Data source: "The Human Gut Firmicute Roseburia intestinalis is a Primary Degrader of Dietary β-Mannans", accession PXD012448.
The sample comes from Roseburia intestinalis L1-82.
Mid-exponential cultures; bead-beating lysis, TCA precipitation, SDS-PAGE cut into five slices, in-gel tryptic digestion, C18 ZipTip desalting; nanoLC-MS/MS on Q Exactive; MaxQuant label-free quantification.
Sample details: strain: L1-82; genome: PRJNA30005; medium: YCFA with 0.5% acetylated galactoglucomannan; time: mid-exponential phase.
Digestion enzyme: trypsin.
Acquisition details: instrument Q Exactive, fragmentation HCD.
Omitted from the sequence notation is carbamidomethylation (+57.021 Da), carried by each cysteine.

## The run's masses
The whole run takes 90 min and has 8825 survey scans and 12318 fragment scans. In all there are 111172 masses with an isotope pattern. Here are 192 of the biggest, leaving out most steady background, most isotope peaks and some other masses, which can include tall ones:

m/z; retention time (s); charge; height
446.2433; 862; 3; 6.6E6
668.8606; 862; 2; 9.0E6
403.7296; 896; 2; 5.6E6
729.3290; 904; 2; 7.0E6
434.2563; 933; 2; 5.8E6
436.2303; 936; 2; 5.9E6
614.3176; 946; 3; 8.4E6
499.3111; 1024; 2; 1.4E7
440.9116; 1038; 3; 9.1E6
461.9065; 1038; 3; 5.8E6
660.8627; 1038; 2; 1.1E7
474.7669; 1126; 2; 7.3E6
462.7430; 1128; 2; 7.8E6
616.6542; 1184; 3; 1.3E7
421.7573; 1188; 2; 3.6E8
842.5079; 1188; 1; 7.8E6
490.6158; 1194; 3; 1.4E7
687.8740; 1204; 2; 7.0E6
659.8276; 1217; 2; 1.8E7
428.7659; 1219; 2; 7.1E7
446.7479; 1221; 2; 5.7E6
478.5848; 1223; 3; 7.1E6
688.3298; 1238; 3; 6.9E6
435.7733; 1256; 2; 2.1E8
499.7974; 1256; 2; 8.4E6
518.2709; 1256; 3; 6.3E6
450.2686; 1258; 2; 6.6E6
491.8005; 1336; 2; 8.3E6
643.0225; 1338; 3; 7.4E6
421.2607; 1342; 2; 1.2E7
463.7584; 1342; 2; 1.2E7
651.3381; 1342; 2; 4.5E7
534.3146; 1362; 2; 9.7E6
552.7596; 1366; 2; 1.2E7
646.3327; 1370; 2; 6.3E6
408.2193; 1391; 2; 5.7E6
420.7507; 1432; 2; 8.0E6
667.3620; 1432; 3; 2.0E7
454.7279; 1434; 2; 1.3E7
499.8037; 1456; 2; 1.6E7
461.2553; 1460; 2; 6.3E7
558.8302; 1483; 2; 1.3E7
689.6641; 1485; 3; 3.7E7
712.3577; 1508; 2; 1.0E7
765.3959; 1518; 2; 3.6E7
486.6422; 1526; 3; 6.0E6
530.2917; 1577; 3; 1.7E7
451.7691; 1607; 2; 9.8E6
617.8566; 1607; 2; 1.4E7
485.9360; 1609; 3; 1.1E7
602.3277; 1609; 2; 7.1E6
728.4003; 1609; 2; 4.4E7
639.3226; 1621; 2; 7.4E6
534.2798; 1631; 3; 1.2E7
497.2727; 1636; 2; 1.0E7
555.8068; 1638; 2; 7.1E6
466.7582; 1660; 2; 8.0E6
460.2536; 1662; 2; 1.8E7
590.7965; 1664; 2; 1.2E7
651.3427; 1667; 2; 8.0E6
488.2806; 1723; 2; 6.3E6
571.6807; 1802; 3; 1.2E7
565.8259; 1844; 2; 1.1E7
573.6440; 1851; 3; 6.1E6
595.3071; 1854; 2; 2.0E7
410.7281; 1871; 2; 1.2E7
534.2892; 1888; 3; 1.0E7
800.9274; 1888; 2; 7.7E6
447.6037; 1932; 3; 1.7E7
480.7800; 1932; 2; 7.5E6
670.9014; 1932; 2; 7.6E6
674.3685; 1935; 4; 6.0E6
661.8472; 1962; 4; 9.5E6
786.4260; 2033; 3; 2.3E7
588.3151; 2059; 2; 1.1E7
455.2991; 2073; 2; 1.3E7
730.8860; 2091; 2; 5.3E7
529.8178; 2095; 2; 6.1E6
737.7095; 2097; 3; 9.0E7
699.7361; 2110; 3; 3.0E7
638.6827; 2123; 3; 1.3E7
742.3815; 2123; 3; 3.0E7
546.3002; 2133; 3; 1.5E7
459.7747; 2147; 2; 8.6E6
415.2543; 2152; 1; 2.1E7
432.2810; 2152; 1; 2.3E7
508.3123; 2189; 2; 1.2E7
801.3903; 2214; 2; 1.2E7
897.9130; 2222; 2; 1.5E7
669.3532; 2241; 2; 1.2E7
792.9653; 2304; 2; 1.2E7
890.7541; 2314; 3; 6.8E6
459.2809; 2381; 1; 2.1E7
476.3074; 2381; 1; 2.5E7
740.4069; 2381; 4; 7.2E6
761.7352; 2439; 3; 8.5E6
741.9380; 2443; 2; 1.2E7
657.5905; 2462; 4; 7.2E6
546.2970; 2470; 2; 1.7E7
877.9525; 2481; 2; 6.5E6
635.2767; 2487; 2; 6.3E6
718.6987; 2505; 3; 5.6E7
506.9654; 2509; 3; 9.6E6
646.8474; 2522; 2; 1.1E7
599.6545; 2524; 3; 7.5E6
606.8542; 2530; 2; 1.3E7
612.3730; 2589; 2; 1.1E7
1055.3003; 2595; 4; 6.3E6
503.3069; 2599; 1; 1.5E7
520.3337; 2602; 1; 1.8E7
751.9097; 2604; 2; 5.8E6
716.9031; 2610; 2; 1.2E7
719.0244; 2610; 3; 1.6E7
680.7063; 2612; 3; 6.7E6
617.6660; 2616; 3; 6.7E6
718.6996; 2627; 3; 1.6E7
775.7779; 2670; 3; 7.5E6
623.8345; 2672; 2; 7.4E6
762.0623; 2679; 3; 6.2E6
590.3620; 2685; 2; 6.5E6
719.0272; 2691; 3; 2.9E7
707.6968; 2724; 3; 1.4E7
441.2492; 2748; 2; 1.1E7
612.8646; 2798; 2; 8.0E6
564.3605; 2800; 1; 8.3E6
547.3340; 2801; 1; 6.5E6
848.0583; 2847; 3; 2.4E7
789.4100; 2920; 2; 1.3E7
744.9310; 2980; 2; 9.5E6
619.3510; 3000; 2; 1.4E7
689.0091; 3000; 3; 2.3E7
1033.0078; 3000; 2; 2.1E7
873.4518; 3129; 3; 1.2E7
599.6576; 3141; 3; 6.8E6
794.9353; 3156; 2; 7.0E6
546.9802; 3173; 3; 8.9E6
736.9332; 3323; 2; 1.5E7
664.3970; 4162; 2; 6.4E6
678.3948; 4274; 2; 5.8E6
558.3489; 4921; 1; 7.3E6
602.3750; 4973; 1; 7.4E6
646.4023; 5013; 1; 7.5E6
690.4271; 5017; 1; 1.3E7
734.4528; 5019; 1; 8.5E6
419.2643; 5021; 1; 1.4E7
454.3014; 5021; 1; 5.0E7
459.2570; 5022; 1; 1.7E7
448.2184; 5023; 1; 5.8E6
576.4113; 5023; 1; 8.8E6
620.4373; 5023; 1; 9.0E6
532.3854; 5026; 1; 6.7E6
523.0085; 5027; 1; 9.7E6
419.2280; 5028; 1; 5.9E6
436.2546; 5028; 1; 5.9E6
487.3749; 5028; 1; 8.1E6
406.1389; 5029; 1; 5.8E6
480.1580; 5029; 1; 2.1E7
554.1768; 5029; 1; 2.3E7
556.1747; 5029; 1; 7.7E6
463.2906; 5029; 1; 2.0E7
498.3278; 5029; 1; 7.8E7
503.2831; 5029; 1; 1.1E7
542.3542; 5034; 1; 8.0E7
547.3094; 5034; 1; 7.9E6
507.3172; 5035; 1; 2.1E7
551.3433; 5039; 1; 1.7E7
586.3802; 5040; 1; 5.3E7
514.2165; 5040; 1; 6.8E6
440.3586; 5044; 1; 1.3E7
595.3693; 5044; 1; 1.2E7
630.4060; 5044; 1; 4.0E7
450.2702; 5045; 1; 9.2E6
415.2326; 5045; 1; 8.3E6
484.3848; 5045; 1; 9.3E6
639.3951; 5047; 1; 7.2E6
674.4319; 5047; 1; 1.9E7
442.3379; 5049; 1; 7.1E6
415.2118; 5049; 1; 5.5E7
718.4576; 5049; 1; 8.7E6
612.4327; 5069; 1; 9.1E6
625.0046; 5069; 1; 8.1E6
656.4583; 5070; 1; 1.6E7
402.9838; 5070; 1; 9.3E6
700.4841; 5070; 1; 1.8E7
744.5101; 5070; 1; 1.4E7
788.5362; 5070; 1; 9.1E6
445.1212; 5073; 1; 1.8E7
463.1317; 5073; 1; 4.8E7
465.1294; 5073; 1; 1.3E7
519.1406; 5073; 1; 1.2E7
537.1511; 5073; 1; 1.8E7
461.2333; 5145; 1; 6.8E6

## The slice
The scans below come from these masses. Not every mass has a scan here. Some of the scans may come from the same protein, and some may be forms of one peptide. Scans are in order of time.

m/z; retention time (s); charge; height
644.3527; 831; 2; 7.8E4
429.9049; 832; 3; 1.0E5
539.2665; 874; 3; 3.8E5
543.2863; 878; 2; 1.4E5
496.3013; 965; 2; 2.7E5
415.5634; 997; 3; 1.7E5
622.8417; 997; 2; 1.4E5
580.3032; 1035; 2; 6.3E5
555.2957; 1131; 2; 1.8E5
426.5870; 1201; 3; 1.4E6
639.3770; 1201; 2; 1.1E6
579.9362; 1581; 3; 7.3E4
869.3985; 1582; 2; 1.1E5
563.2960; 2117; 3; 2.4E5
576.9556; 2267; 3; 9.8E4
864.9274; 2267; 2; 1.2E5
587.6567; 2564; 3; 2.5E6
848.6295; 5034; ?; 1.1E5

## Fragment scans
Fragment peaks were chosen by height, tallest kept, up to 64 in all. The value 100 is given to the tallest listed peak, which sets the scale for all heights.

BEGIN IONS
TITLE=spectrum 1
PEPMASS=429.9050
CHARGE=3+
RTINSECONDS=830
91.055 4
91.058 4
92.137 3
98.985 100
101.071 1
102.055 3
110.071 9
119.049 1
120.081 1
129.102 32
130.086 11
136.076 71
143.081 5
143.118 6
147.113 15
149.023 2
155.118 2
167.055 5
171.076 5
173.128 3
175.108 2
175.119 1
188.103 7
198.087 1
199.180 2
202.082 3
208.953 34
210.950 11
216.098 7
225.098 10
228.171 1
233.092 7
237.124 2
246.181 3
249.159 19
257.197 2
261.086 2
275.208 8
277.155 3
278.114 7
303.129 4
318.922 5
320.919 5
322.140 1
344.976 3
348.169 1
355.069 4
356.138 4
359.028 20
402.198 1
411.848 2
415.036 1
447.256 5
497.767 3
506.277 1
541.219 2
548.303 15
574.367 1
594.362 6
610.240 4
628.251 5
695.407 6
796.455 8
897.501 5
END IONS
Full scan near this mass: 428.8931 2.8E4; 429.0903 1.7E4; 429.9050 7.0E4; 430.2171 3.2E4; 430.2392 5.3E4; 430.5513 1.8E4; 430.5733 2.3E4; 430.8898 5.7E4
Potential peptides:
  IYNTTTYGVKK, confident
Source protein: Uncharacterized protein (RIL182_02696, A0AAQ2UCI1)
Annotation: 129.102 [y1-H2O], 130.086 [y1-NH3], 136.076 [immonium Y], 147.113 [y1], 249.159 [a2], 257.197 [y2-H2O], 275.208 [y2], 277.155 [b2], 322.140 [TYG internal], 497.767 [y9-NH3++], 506.277 [y9++], 594.362 [y5], 695.407 [y6], 796.455 [y7], 897.501 [y8]

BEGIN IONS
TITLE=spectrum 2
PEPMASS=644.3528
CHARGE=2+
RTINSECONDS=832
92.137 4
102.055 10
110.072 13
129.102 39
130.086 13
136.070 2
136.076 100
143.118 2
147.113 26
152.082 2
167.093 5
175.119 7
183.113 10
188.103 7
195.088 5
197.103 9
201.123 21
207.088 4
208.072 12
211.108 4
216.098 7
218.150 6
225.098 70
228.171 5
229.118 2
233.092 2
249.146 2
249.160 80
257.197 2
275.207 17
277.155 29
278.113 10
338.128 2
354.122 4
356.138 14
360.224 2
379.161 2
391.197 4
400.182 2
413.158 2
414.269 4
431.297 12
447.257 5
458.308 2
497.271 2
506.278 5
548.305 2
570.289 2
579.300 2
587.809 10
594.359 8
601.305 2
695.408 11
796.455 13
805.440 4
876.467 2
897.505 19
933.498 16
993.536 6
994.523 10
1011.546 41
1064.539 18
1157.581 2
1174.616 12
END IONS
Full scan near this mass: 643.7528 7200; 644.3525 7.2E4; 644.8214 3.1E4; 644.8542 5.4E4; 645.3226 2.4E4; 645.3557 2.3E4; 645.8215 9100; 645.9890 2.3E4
Same neutral mass as scan 1, at another charge and at about the same time. Recurring here: scan 1's b2, y1, y2, y5, y6, y7, y8 and y9++.
Potential peptides:
  IYNTTTYGVKK, confident
Source protein: Uncharacterized protein (RIL182_02696, A0AAQ2UCI1)
Annotation: 129.102 [y1-H2O], 130.086 [y1-NH3], 136.076 [immonium Y], 147.113 [y1], 188.103 [NT-CO internal], 216.098 [NT internal], 228.171 [VK internal], 249.160 [a2], 257.197 [y2-H2O], 275.207 [y2], 277.155 [b2], 278.113 [YN internal], 379.161 [YNT internal], 391.197 [b3], 414.269 [y4-NH3], 431.297 [y4], 497.271 [y9-H2O++], 506.278 [y9++], 579.300 [y10-NH3++], 587.809 [y10++], 594.359 [y5], 695.408 [y6], 796.455 [y7], 897.505 [y8], 993.536 [y9-H2O], 994.523 [y9-NH3], 1011.546 [y9], 1157.581 [y10-NH3], 1174.616 [y10]
Likely co-fragmented peptide: SHMGAGSITSNVK (2+, m/z 644.82): 225.098 [b2], 356.138 [b3], 360.224 [y3], 413.158 [b4], 447.257 [y4], 548.305 [y5], 805.440 [y8], 933.498 [y10], 1064.539 [y11]

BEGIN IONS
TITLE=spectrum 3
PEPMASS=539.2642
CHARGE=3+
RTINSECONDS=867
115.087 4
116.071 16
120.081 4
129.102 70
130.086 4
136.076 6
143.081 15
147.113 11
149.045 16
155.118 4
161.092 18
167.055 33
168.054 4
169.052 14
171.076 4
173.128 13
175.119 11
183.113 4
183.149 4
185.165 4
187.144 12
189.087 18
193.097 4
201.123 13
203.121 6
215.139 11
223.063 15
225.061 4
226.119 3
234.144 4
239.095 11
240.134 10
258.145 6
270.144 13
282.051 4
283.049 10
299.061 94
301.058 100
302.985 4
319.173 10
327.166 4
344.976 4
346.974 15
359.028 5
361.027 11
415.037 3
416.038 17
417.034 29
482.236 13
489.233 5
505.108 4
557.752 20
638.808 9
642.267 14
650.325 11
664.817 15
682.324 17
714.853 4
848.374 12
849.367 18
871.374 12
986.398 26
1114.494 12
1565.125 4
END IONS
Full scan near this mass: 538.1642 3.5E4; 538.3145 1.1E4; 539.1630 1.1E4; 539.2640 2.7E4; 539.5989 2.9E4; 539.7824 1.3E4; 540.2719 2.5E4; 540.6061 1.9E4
Potential peptides:
  STVTIKDTQCYSGR, confident
Source protein: Uncharacterized protein (RIL182_02696, A0AAQ2UCI1)
Annotation: 136.076 [immonium Y], 161.092 [a2], 171.076 [b2-H2O], 175.119 [y1], 189.087 [b2], 270.144 [b3-H2O], 319.173 [y3], 482.236 [y4], 557.752 [y9++], 642.267 [y5], 664.817 [y11++], 871.374 [y7], 986.398 [y8], 1114.494 [y9]

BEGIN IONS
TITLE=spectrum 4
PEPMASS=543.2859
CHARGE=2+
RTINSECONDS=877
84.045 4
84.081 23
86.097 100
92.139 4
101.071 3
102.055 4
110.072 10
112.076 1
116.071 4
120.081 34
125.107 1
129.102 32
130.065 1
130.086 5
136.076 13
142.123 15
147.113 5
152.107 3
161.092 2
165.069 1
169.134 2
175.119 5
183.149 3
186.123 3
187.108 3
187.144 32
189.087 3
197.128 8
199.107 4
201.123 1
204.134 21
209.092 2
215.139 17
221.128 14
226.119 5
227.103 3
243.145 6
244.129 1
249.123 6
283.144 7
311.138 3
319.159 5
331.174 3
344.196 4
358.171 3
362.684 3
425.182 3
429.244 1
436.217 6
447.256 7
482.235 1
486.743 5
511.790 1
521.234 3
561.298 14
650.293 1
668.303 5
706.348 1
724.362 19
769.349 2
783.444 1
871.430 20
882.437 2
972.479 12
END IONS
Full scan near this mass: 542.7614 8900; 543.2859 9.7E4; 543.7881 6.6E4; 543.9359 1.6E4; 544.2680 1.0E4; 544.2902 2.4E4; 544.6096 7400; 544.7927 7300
Potential peptides:
  ITFYNKDGK, confident
Source protein: Uncharacterized protein (RIL182_02696, A0AAQ2UCI1)
Annotation: 84.081 [immonium K-NH3], 86.097 [immonium L/I], 120.081 [immonium F], 129.102 [y1-H2O], 130.086 [y1-NH3], 136.076 [immonium Y], 147.113 [y1], 186.123 [y2-H2O], 187.108 [y2-NH3], 187.144 [a2], 197.128 [b2-H2O], 204.134 [y2], 215.139 [b2], 221.128 [TF-CO internal], 243.145 [NK internal], 244.129 [KD internal], 249.123 [TF internal], 283.144 [FY-CO internal], 311.138 [FY internal], 319.159 [y3], 344.196 [b3-H2O], 358.171 [NKD internal], 362.684 [y6++], 425.182 [FYN internal], 429.244 [y4-H2O], 436.217 [y7++], 447.256 [y4], 486.743 [y8++], 521.234 [YNKD internal], 561.298 [y5], 706.348 [y6-H2O], 724.362 [y6], 871.430 [y7], 882.437 [b7], 972.479 [y8]

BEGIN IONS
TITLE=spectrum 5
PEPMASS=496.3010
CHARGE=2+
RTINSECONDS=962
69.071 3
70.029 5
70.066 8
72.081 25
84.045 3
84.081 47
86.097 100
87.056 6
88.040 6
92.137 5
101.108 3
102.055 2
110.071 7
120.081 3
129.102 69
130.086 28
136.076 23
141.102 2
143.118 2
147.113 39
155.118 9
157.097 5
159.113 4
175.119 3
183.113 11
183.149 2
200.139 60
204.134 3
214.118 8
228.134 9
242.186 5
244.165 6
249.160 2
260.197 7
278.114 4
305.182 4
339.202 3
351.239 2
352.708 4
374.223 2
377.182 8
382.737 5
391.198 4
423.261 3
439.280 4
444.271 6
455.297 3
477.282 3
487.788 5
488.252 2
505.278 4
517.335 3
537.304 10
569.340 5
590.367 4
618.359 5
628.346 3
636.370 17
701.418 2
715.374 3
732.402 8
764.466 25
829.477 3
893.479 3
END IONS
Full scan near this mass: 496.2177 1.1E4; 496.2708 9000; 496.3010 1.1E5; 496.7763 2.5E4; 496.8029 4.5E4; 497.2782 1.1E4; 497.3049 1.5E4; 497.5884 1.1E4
Potential peptides:
  NLKVNYIK, confident
Source protein: Uncharacterized protein (RIL182_02696, A0AAQ2UCI1)
Annotation: 72.081 [immonium V], 84.081 [immonium K-NH3], 86.097 [immonium L/I], 87.056 [a1], 101.108 [immonium K], 129.102 [y1-H2O], 130.086 [y1-NH3], 136.076 [immonium Y], 147.113 [y1], 200.139 [a2], 214.118 [VN internal], 228.134 [b2], 242.186 [y2-H2O], 260.197 [y2], 278.114 [NY internal], 339.202 [b3-NH3], 374.223 [y6-NH3++], 377.182 [VNY internal], 382.737 [y6++], 391.198 [NYI internal], 423.261 [y3], 439.280 [y7++], 455.297 [b4], 487.788 [prec-NH3++], 505.278 [KVNY internal], 537.304 [y4], 569.340 [b5], 636.370 [y5], 715.374 [b6-NH3], 732.402 [b6], 764.466 [y6]

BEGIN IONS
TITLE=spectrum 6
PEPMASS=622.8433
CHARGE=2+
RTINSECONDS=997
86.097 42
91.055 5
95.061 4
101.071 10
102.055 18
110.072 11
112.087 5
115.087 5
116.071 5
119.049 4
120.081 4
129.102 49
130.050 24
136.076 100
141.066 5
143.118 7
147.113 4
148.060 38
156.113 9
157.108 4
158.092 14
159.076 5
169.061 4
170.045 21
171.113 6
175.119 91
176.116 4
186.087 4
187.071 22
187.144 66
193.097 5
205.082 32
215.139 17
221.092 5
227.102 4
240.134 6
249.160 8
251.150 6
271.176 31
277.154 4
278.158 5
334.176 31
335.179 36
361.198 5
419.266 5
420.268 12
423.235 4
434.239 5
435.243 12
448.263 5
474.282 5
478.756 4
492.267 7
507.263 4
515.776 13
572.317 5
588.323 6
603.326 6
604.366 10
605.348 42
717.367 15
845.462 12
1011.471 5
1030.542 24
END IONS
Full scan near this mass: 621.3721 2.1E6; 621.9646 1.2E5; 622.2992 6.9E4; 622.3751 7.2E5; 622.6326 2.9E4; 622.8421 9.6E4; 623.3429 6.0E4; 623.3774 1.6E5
Potential peptides:
  TIGQKNEIWR, confident
Source protein: Uncharacterized protein (RIL182_02696, A0AAQ2UCI1)
Annotation: 86.097 [immonium L/I], 101.071 [immonium Q], 102.055 [immonium E], 112.087 [immonium R-NH3], 157.108 [y1-H2O], 158.092 [y1-NH3], 175.119 [y1], 187.144 [a2], 215.139 [b2], 361.198 [y2], 423.235 [y6++], 474.282 [y3], 478.756 [y7-NH3++], 507.263 [y8-NH3++], 515.776 [y8++], 572.317 [y9++], 603.326 [y4], 717.367 [y5], 845.462 [y6], 1030.542 [y8]

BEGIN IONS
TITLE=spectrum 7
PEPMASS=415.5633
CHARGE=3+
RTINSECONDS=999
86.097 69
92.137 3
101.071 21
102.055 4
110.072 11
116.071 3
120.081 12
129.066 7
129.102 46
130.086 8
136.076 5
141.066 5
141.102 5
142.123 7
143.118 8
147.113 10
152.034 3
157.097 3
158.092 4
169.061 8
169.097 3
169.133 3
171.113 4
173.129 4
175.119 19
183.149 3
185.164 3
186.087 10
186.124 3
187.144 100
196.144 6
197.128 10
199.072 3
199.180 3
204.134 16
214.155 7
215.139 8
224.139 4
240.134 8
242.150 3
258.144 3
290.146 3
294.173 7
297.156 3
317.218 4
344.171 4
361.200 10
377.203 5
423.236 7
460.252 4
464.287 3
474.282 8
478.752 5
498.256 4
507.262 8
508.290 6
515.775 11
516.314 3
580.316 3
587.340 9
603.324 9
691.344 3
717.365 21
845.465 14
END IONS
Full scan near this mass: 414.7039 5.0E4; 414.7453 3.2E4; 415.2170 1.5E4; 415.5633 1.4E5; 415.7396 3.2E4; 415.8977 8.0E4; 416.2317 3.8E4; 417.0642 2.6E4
The same neutral mass as scan 6, at another charge and at about the same time. Shared peaks include scan 6's y1, y2, y3, y4, y5, y6, y6++ and y8++.
Potential peptides:
  TIGQKNEIWR, confident
Source protein: Uncharacterized protein (RIL182_02696, A0AAQ2UCI1)
Annotation: 86.097 [immonium L/I], 101.071 [immonium Q], 102.055 [immonium E], 143.118 [IG-CO internal], 158.092 [y1-NH3], 171.113 [IG internal], 175.119 [y1], 186.087 [GQ internal], 187.144 [a2], 197.128 [b2-H2O], 215.139 [b2], 344.171 [y2-NH3], 361.200 [y2], 423.236 [y6++], 474.282 [y3], 478.752 [y7-NH3++], 507.262 [y8-NH3++], 515.775 [y8++], 603.324 [y4], 717.365 [y5], 845.465 [y6]

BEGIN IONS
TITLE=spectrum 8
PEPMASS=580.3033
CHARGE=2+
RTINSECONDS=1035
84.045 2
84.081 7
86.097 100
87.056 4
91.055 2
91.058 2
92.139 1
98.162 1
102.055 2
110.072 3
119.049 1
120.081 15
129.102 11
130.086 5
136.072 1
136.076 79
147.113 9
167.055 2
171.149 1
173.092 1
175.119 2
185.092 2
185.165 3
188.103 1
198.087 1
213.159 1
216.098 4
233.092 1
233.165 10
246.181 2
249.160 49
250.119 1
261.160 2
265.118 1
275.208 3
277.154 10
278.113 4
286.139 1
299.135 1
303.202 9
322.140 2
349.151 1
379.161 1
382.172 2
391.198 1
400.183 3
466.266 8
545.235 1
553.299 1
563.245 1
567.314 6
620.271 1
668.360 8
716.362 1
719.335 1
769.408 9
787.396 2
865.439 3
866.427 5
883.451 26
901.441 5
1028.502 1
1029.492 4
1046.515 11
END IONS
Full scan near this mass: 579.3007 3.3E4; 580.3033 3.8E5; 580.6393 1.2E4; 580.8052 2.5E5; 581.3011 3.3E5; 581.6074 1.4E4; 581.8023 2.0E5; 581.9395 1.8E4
Against scan 2, the neutral mass is about 128.10 Da lighter. Recurring here: that scan's b2, b3 and y1. Shifted by that mass: that scan's y4 to 303.202 (y3 here), y5 to 466.266 (y4 here), y6 to 567.314 (y5 here), y7 to 668.360 (y6 here), y8 to 769.408 (y7 here).
Potential peptides:
  IYNTTTYGVK, confident
Source protein: Uncharacterized protein (RIL182_02696, A0AAQ2UCI1)
Annotation: 84.081 [immonium K-NH3], 86.097 [immonium L/I], 87.056 [immonium N], 129.102 [y1-H2O], 130.086 [y1-NH3], 136.076 [immonium Y], 147.113 [y1], 188.103 [NT-CO internal], 198.087 [NT-H2O internal], 216.098 [NT internal], 246.181 [y2], 249.160 [a2], 250.119 [YN-CO internal], 265.118 [TY internal], 277.154 [b2], 278.113 [YN internal], 303.202 [y3], 322.140 [TYG internal], 379.161 [YNT internal], 391.198 [b3], 466.266 [y4], 567.314 [y5], 668.360 [y6], 769.408 [y7], 865.439 [y8-H2O], 866.427 [y8-NH3], 883.451 [y8], 1028.502 [y9-H2O], 1029.492 [y9-NH3], 1046.515 [y9]
Likely co-fragmented peptide: FLNAYYDKK (2+, m/z 581.30): 261.160 [b2], 275.208 [y2], 553.299 [y4], 716.362 [y5], 787.396 [y6], 901.441 [y7]

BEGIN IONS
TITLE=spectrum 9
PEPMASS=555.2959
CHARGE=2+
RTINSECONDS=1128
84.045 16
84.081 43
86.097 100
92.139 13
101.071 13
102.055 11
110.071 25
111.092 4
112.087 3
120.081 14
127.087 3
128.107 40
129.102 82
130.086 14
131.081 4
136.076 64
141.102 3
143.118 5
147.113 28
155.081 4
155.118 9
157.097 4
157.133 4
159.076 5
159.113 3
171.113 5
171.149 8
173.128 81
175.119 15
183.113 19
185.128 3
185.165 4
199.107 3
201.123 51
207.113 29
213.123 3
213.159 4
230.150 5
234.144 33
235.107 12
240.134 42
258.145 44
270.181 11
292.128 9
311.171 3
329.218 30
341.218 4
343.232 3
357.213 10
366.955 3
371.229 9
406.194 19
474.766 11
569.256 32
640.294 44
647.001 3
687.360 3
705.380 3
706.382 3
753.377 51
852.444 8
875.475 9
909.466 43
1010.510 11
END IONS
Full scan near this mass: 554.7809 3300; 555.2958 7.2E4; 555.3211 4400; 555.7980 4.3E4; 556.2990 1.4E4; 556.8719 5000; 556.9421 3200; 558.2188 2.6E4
Potential peptides:
  VTGVIAYGDSK, confident
Source protein: Uncharacterized protein (RIL182_02696, A0AAQ2UCI1)
Annotation: 84.081 [immonium K-NH3], 86.097 [immonium L/I], 129.102 [y1-H2O], 130.086 [y1-NH3], 131.081 [TG-CO internal], 136.076 [immonium Y], 147.113 [y1], 157.097 [GV internal], 157.133 [IA-CO internal], 159.076 [TG internal], 173.128 [a2], 183.113 [b2-H2O], 185.128 [IA internal], 185.165 [VI-CO internal], 201.123 [b2], 207.113 [AY-CO internal], 213.159 [VI internal], 230.150 [a3], 234.144 [y2], 235.107 [AY internal], 240.134 [b3-H2O], 258.145 [b3], 270.181 [GVI internal], 292.128 [AYG internal], 329.218 [a4], 341.218 [GVIA internal], 357.213 [b4], 371.229 [TGVI internal], 406.194 [y4], 569.256 [y5], 640.294 [y6], 753.377 [y7], 852.444 [y8], 909.466 [y9], 1010.510 [y10]

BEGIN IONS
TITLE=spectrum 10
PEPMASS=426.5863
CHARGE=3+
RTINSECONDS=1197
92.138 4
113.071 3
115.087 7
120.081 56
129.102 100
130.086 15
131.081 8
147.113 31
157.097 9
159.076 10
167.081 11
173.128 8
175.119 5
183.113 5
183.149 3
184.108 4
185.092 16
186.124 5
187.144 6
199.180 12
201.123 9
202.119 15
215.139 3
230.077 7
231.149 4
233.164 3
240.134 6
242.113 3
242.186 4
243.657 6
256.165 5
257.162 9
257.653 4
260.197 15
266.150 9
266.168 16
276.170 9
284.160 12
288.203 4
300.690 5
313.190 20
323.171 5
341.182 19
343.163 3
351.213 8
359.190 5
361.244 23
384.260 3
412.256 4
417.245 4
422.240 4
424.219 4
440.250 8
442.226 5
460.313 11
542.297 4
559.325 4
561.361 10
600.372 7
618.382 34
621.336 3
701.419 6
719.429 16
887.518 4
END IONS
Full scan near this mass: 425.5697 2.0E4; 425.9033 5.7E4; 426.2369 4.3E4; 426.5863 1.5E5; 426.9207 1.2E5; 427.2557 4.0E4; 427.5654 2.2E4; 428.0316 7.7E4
Potential peptides:
  FKPSVTGTVTLK, confident
Source protein: Uncharacterized protein (RIL182_02696, A0AAQ2UCI1)
Annotation: 120.081 [immonium F], 129.102 [y1-H2O], 130.086 [y1-NH3], 147.113 [y1], 242.186 [y2-H2O], 260.197 [y2], 266.150 [PSV-H2O internal], 276.170 [b2], 284.160 [PSV internal], 300.690 [y6-H2O++], 351.213 [y7-H2O++], 359.190 [VTGT internal], 361.244 [y3], 412.256 [KPSV internal], 460.313 [y4], 542.297 [b5-NH3], 559.325 [b5], 561.361 [y5], 600.372 [y6-H2O], 618.382 [y6], 701.419 [y7-H2O], 719.429 [y7], 887.518 [y9-H2O]

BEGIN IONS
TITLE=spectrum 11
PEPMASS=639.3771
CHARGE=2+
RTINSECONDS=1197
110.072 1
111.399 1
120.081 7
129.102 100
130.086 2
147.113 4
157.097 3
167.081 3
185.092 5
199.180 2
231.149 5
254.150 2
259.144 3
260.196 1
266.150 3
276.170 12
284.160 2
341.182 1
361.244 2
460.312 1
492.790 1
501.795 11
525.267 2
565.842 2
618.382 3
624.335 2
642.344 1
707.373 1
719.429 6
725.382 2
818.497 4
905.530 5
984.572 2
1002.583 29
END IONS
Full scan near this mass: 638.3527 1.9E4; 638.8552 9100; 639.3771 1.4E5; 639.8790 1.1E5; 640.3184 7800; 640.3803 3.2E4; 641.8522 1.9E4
Same neutral mass as scan 10, at another charge and at about the same time. Recurring here: scan 10's b2, y1, y2, y3, y4, y6 and y7.
Potential peptides:
  FKPSVTGTVTLK, confident
Source protein: Uncharacterized protein (RIL182_02696, A0AAQ2UCI1)
Annotation: 120.081 [immonium F], 129.102 [y1-H2O], 130.086 [y1-NH3], 147.113 [y1], 157.097 [PS-CO internal], 167.081 [PS-H2O internal], 185.092 [PS internal], 259.144 [b2-NH3], 260.196 [y2], 266.150 [PSV-H2O internal], 276.170 [b2], 284.160 [PSV internal], 361.244 [y3], 460.312 [y4], 492.790 [y10-H2O++], 501.795 [y10++], 565.842 [y11++], 618.382 [y6], 719.429 [y7], 818.497 [y8], 905.530 [y9], 984.572 [y10-H2O], 1002.583 [y10]

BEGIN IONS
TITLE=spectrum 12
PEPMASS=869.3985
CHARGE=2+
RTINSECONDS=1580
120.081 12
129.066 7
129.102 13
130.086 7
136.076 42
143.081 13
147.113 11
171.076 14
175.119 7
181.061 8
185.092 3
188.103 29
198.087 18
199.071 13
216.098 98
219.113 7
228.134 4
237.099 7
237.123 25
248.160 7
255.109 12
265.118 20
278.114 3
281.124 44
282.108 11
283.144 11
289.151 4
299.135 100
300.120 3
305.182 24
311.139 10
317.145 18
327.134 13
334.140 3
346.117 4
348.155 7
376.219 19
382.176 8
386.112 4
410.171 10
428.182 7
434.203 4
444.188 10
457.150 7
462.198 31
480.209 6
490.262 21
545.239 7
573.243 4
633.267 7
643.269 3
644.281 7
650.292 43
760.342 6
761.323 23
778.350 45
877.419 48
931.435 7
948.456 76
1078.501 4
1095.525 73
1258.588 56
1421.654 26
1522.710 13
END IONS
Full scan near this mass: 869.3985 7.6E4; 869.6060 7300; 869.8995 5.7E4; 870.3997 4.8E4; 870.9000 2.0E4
Potential peptides:
  NTTYYFAVQCNAGTK, confident
Source protein: Uncharacterized protein (RIL182_02696, A0AAQ2UCI1)
Annotation: 120.081 [immonium F], 129.066 [AG internal], 129.102 [y1-H2O], 130.086 [y1-NH3], 136.076 [immonium Y], 147.113 [y1], 188.103 [a2], 198.087 [b2-H2O], 199.071 [b2-NH3], 216.098 [b2], 219.113 [FA internal], 228.134 [VQ internal], 237.123 [TY-CO internal], 248.160 [y2], 265.118 [TY internal], 283.144 [YF-CO internal], 289.151 [a3], 299.135 [b3-H2O], 300.120 [b3-NH3], 305.182 [y3], 311.139 [YF internal], 317.145 [b3], 327.134 [YY internal], 346.117 [CNA internal], 376.219 [y4], 382.176 [YFA internal], 410.171 [TYY-H2O internal], 428.182 [TYY internal], 462.198 [b4-H2O], 480.209 [b4], 490.262 [y5], 545.239 [YYFA internal], 633.267 [y6-NH3], 643.269 [b5], 650.292 [y6], 760.342 [y7-H2O], 761.323 [y7-NH3], 778.350 [y7], 877.419 [y8], 931.435 [y9-NH3], 948.456 [y9], 1078.501 [y10-NH3], 1095.525 [y10], 1258.588 [y11], 1421.654 [y12], 1522.710 [y13]

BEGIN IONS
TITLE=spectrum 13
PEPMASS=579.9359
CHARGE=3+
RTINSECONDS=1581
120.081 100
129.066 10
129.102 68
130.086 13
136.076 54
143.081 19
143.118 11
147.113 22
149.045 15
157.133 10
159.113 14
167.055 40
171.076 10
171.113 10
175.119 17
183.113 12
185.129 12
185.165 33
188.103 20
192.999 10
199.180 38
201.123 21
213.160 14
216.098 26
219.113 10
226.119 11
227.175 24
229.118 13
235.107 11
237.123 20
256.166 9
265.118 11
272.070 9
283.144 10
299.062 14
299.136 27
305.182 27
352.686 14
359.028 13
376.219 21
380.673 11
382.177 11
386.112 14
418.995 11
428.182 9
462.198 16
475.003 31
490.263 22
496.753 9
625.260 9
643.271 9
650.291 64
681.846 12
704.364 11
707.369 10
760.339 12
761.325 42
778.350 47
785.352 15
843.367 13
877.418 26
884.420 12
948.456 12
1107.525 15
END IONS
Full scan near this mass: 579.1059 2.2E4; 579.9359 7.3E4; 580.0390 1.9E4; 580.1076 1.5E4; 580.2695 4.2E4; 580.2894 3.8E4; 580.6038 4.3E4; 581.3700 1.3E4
The same neutral mass as scan 12, in a different charge state and at about the same time. The peaks in common include scan 12's y1, y3, y4, y5, y6, y7, y8 and y9.
Potential peptides:
  NTTYYFAVQCNAGTK, confident
Source protein: Uncharacterized protein (RIL182_02696, A0AAQ2UCI1)
Annotation: 120.081 [immonium F], 129.066 [AG internal], 129.102 [y1-H2O], 130.086 [y1-NH3], 136.076 [immonium Y], 143.118 [AV-CO internal], 147.113 [y1], 171.113 [AV internal], 188.103 [a2], 216.098 [b2], 219.113 [FA internal], 237.123 [y5-NH3++], 265.118 [TY internal], 299.136 [b3-H2O], 305.182 [y3], 376.219 [y4], 380.673 [y7-H2O++], 382.177 [YFA internal], 428.182 [TYY internal], 462.198 [b4-H2O], 490.263 [y5], 625.260 [b5-H2O], 643.271 [b5], 650.291 [y6], 760.339 [y7-H2O], 761.325 [y7-NH3], 778.350 [y7], 843.367 [b7-H2O], 877.418 [y8], 948.456 [y9]

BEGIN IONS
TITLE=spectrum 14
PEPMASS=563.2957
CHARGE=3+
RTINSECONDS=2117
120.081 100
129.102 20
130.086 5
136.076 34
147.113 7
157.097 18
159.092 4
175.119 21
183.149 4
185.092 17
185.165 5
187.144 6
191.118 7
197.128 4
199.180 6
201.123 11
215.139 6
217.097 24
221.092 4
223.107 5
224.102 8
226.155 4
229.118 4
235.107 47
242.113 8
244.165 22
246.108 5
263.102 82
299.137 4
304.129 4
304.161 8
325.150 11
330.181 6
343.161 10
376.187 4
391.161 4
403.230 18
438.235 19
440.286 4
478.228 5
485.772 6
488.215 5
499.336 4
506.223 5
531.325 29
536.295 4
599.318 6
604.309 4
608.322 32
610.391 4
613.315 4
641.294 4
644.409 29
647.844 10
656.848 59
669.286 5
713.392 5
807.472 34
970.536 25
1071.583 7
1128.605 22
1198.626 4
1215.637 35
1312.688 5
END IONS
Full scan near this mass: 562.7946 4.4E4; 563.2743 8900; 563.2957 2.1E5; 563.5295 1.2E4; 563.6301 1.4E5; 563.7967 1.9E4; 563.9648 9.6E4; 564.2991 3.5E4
Potential peptides:
  FDLPSGTYYIKVER, confident
Source protein: Uncharacterized protein (RIL182_02696, A0AAQ2UCI1)
Annotation: 120.081 [immonium F], 136.076 [immonium Y], 157.097 [PS-CO internal], 175.119 [y1], 185.092 [PS internal], 201.123 [DL-CO internal], 224.102 [PSG-H2O internal], 229.118 [DL internal], 235.107 [a2], 242.113 [PSG internal], 246.108 [SGT internal], 263.102 [b2], 304.161 [y2], 343.161 [PSGT internal], 376.187 [b3], 403.230 [y3], 438.235 [y11+++], 485.772 [y7++], 506.223 [PSGTY internal], 531.325 [y4], 536.295 [y8++], 599.318 [y10-H2O++], 608.322 [y10++], 644.409 [y5], 647.844 [y11-H2O++], 656.848 [y11++], 669.286 [PSGTYY internal], 713.392 [y12++], 807.472 [y6], 970.536 [y7], 1071.583 [y8], 1128.605 [y9], 1215.637 [y10], 1312.688 [y11]

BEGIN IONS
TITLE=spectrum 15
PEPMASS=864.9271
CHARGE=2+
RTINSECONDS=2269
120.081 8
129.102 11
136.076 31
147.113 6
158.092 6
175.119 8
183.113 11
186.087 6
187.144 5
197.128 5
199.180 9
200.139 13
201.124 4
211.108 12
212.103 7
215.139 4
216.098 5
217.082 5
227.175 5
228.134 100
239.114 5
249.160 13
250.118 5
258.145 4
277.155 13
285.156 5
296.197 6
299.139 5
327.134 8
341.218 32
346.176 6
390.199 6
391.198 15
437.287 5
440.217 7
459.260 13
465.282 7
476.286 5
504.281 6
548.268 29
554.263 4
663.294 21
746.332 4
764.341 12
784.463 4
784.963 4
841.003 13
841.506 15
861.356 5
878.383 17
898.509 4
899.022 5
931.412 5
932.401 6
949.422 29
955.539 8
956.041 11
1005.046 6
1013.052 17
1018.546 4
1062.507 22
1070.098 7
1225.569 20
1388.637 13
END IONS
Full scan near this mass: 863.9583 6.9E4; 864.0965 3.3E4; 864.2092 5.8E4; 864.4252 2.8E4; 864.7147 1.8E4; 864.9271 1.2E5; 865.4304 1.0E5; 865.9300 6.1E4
Potential peptides:
  LNLYYLANTN(deam)GTNEK, confident
Source protein: Uncharacterized protein (RIL182_02696, A0AAQ2UCI1)
Annotation: 129.102 [y1-H2O], 136.076 [immonium Y], 147.113 [y1], 158.092 [AN-CO internal], 186.087 [AN internal], 200.139 [a2], 211.108 [b2-NH3], 216.098 [NT internal], 217.082 [TN(deam) internal], 228.134 [b2], 249.160 [LY-CO internal], 258.145 [y2-H2O], 277.155 [LY internal], 299.139 [YY-CO internal], 327.134 [YY internal], 341.218 [b3], 390.199 [y3], 391.198 [NLY internal], 440.217 [LYY internal], 476.286 [a4], 504.281 [b4], 548.268 [y5], 554.263 [NLYY internal], 663.294 [y6], 746.332 [y7-H2O], 764.341 [y7], 861.356 [y8-NH3], 878.383 [y8], 931.412 [y9-H2O], 932.401 [y9-NH3], 949.422 [y9], 1062.507 [y10], 1225.569 [y11], 1388.637 [y12]

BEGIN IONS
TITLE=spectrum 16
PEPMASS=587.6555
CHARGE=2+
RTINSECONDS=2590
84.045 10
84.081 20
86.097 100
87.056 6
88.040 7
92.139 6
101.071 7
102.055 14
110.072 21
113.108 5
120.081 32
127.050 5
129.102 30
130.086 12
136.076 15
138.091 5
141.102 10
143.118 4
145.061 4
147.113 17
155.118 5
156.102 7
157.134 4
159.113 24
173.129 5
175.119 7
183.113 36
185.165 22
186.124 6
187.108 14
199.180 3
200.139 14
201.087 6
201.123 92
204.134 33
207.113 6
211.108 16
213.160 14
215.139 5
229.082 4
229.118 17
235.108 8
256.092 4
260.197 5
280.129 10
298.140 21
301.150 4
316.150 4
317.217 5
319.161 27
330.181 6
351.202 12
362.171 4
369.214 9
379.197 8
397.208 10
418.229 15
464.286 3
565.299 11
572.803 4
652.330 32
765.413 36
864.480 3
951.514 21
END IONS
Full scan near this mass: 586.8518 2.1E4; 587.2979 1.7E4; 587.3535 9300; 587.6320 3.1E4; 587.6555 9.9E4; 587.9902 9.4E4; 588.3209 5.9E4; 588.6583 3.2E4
Potential peptides: no reliable match

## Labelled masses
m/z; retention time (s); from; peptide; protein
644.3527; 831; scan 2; IYNTTTYGVKK; Uncharacterized protein (A0AAQ2UCI1)
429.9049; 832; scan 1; IYNTTTYGVKK; Uncharacterized protein (A0AAQ2UCI1)
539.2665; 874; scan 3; STVTIKDTQCYSGR; Uncharacterized protein (A0AAQ2UCI1)
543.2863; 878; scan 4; ITFYNKDGK; Uncharacterized protein (A0AAQ2UCI1)
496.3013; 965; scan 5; NLKVNYIK; Uncharacterized protein (A0AAQ2UCI1)
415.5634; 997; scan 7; TIGQKNEIWR; Uncharacterized protein (A0AAQ2UCI1)
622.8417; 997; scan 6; TIGQKNEIWR; Uncharacterized protein (A0AAQ2UCI1)
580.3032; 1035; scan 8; IYNTTTYGVK; Uncharacterized protein (A0AAQ2UCI1)
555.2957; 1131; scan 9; VTGVIAYGDSK; Uncharacterized protein (A0AAQ2UCI1)
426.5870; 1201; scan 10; FKPSVTGTVTLK; Uncharacterized protein (A0AAQ2UCI1)
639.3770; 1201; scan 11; FKPSVTGTVTLK; Uncharacterized protein (A0AAQ2UCI1)
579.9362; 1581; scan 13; NTTYYFAVQCNAGTK; Uncharacterized protein (A0AAQ2UCI1)
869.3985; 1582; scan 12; NTTYYFAVQCNAGTK; Uncharacterized protein (A0AAQ2UCI1)
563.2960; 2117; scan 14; FDLPSGTYYIKVER; Uncharacterized protein (A0AAQ2UCI1)
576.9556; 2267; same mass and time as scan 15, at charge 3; LNLYYLANTN(deam)GTNEK; Uncharacterized protein (A0AAQ2UCI1)
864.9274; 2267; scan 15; LNLYYLANTN(deam)GTNEK; Uncharacterized protein (A0AAQ2UCI1)
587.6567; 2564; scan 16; unknown; -
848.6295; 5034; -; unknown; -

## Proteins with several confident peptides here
- Scans 1, 2, 3, 4, 5, 6, 7, 8, 9, 10, 11, 12, 13, 14 and 15: 11 peptides of Uncharacterized protein (RIL182_02696, A0AAQ2UCI1). These scans cover residues 46-79, 103-112, 119-144, 172-182, 196-210, 215-223 and 260-273 of its 289 residues.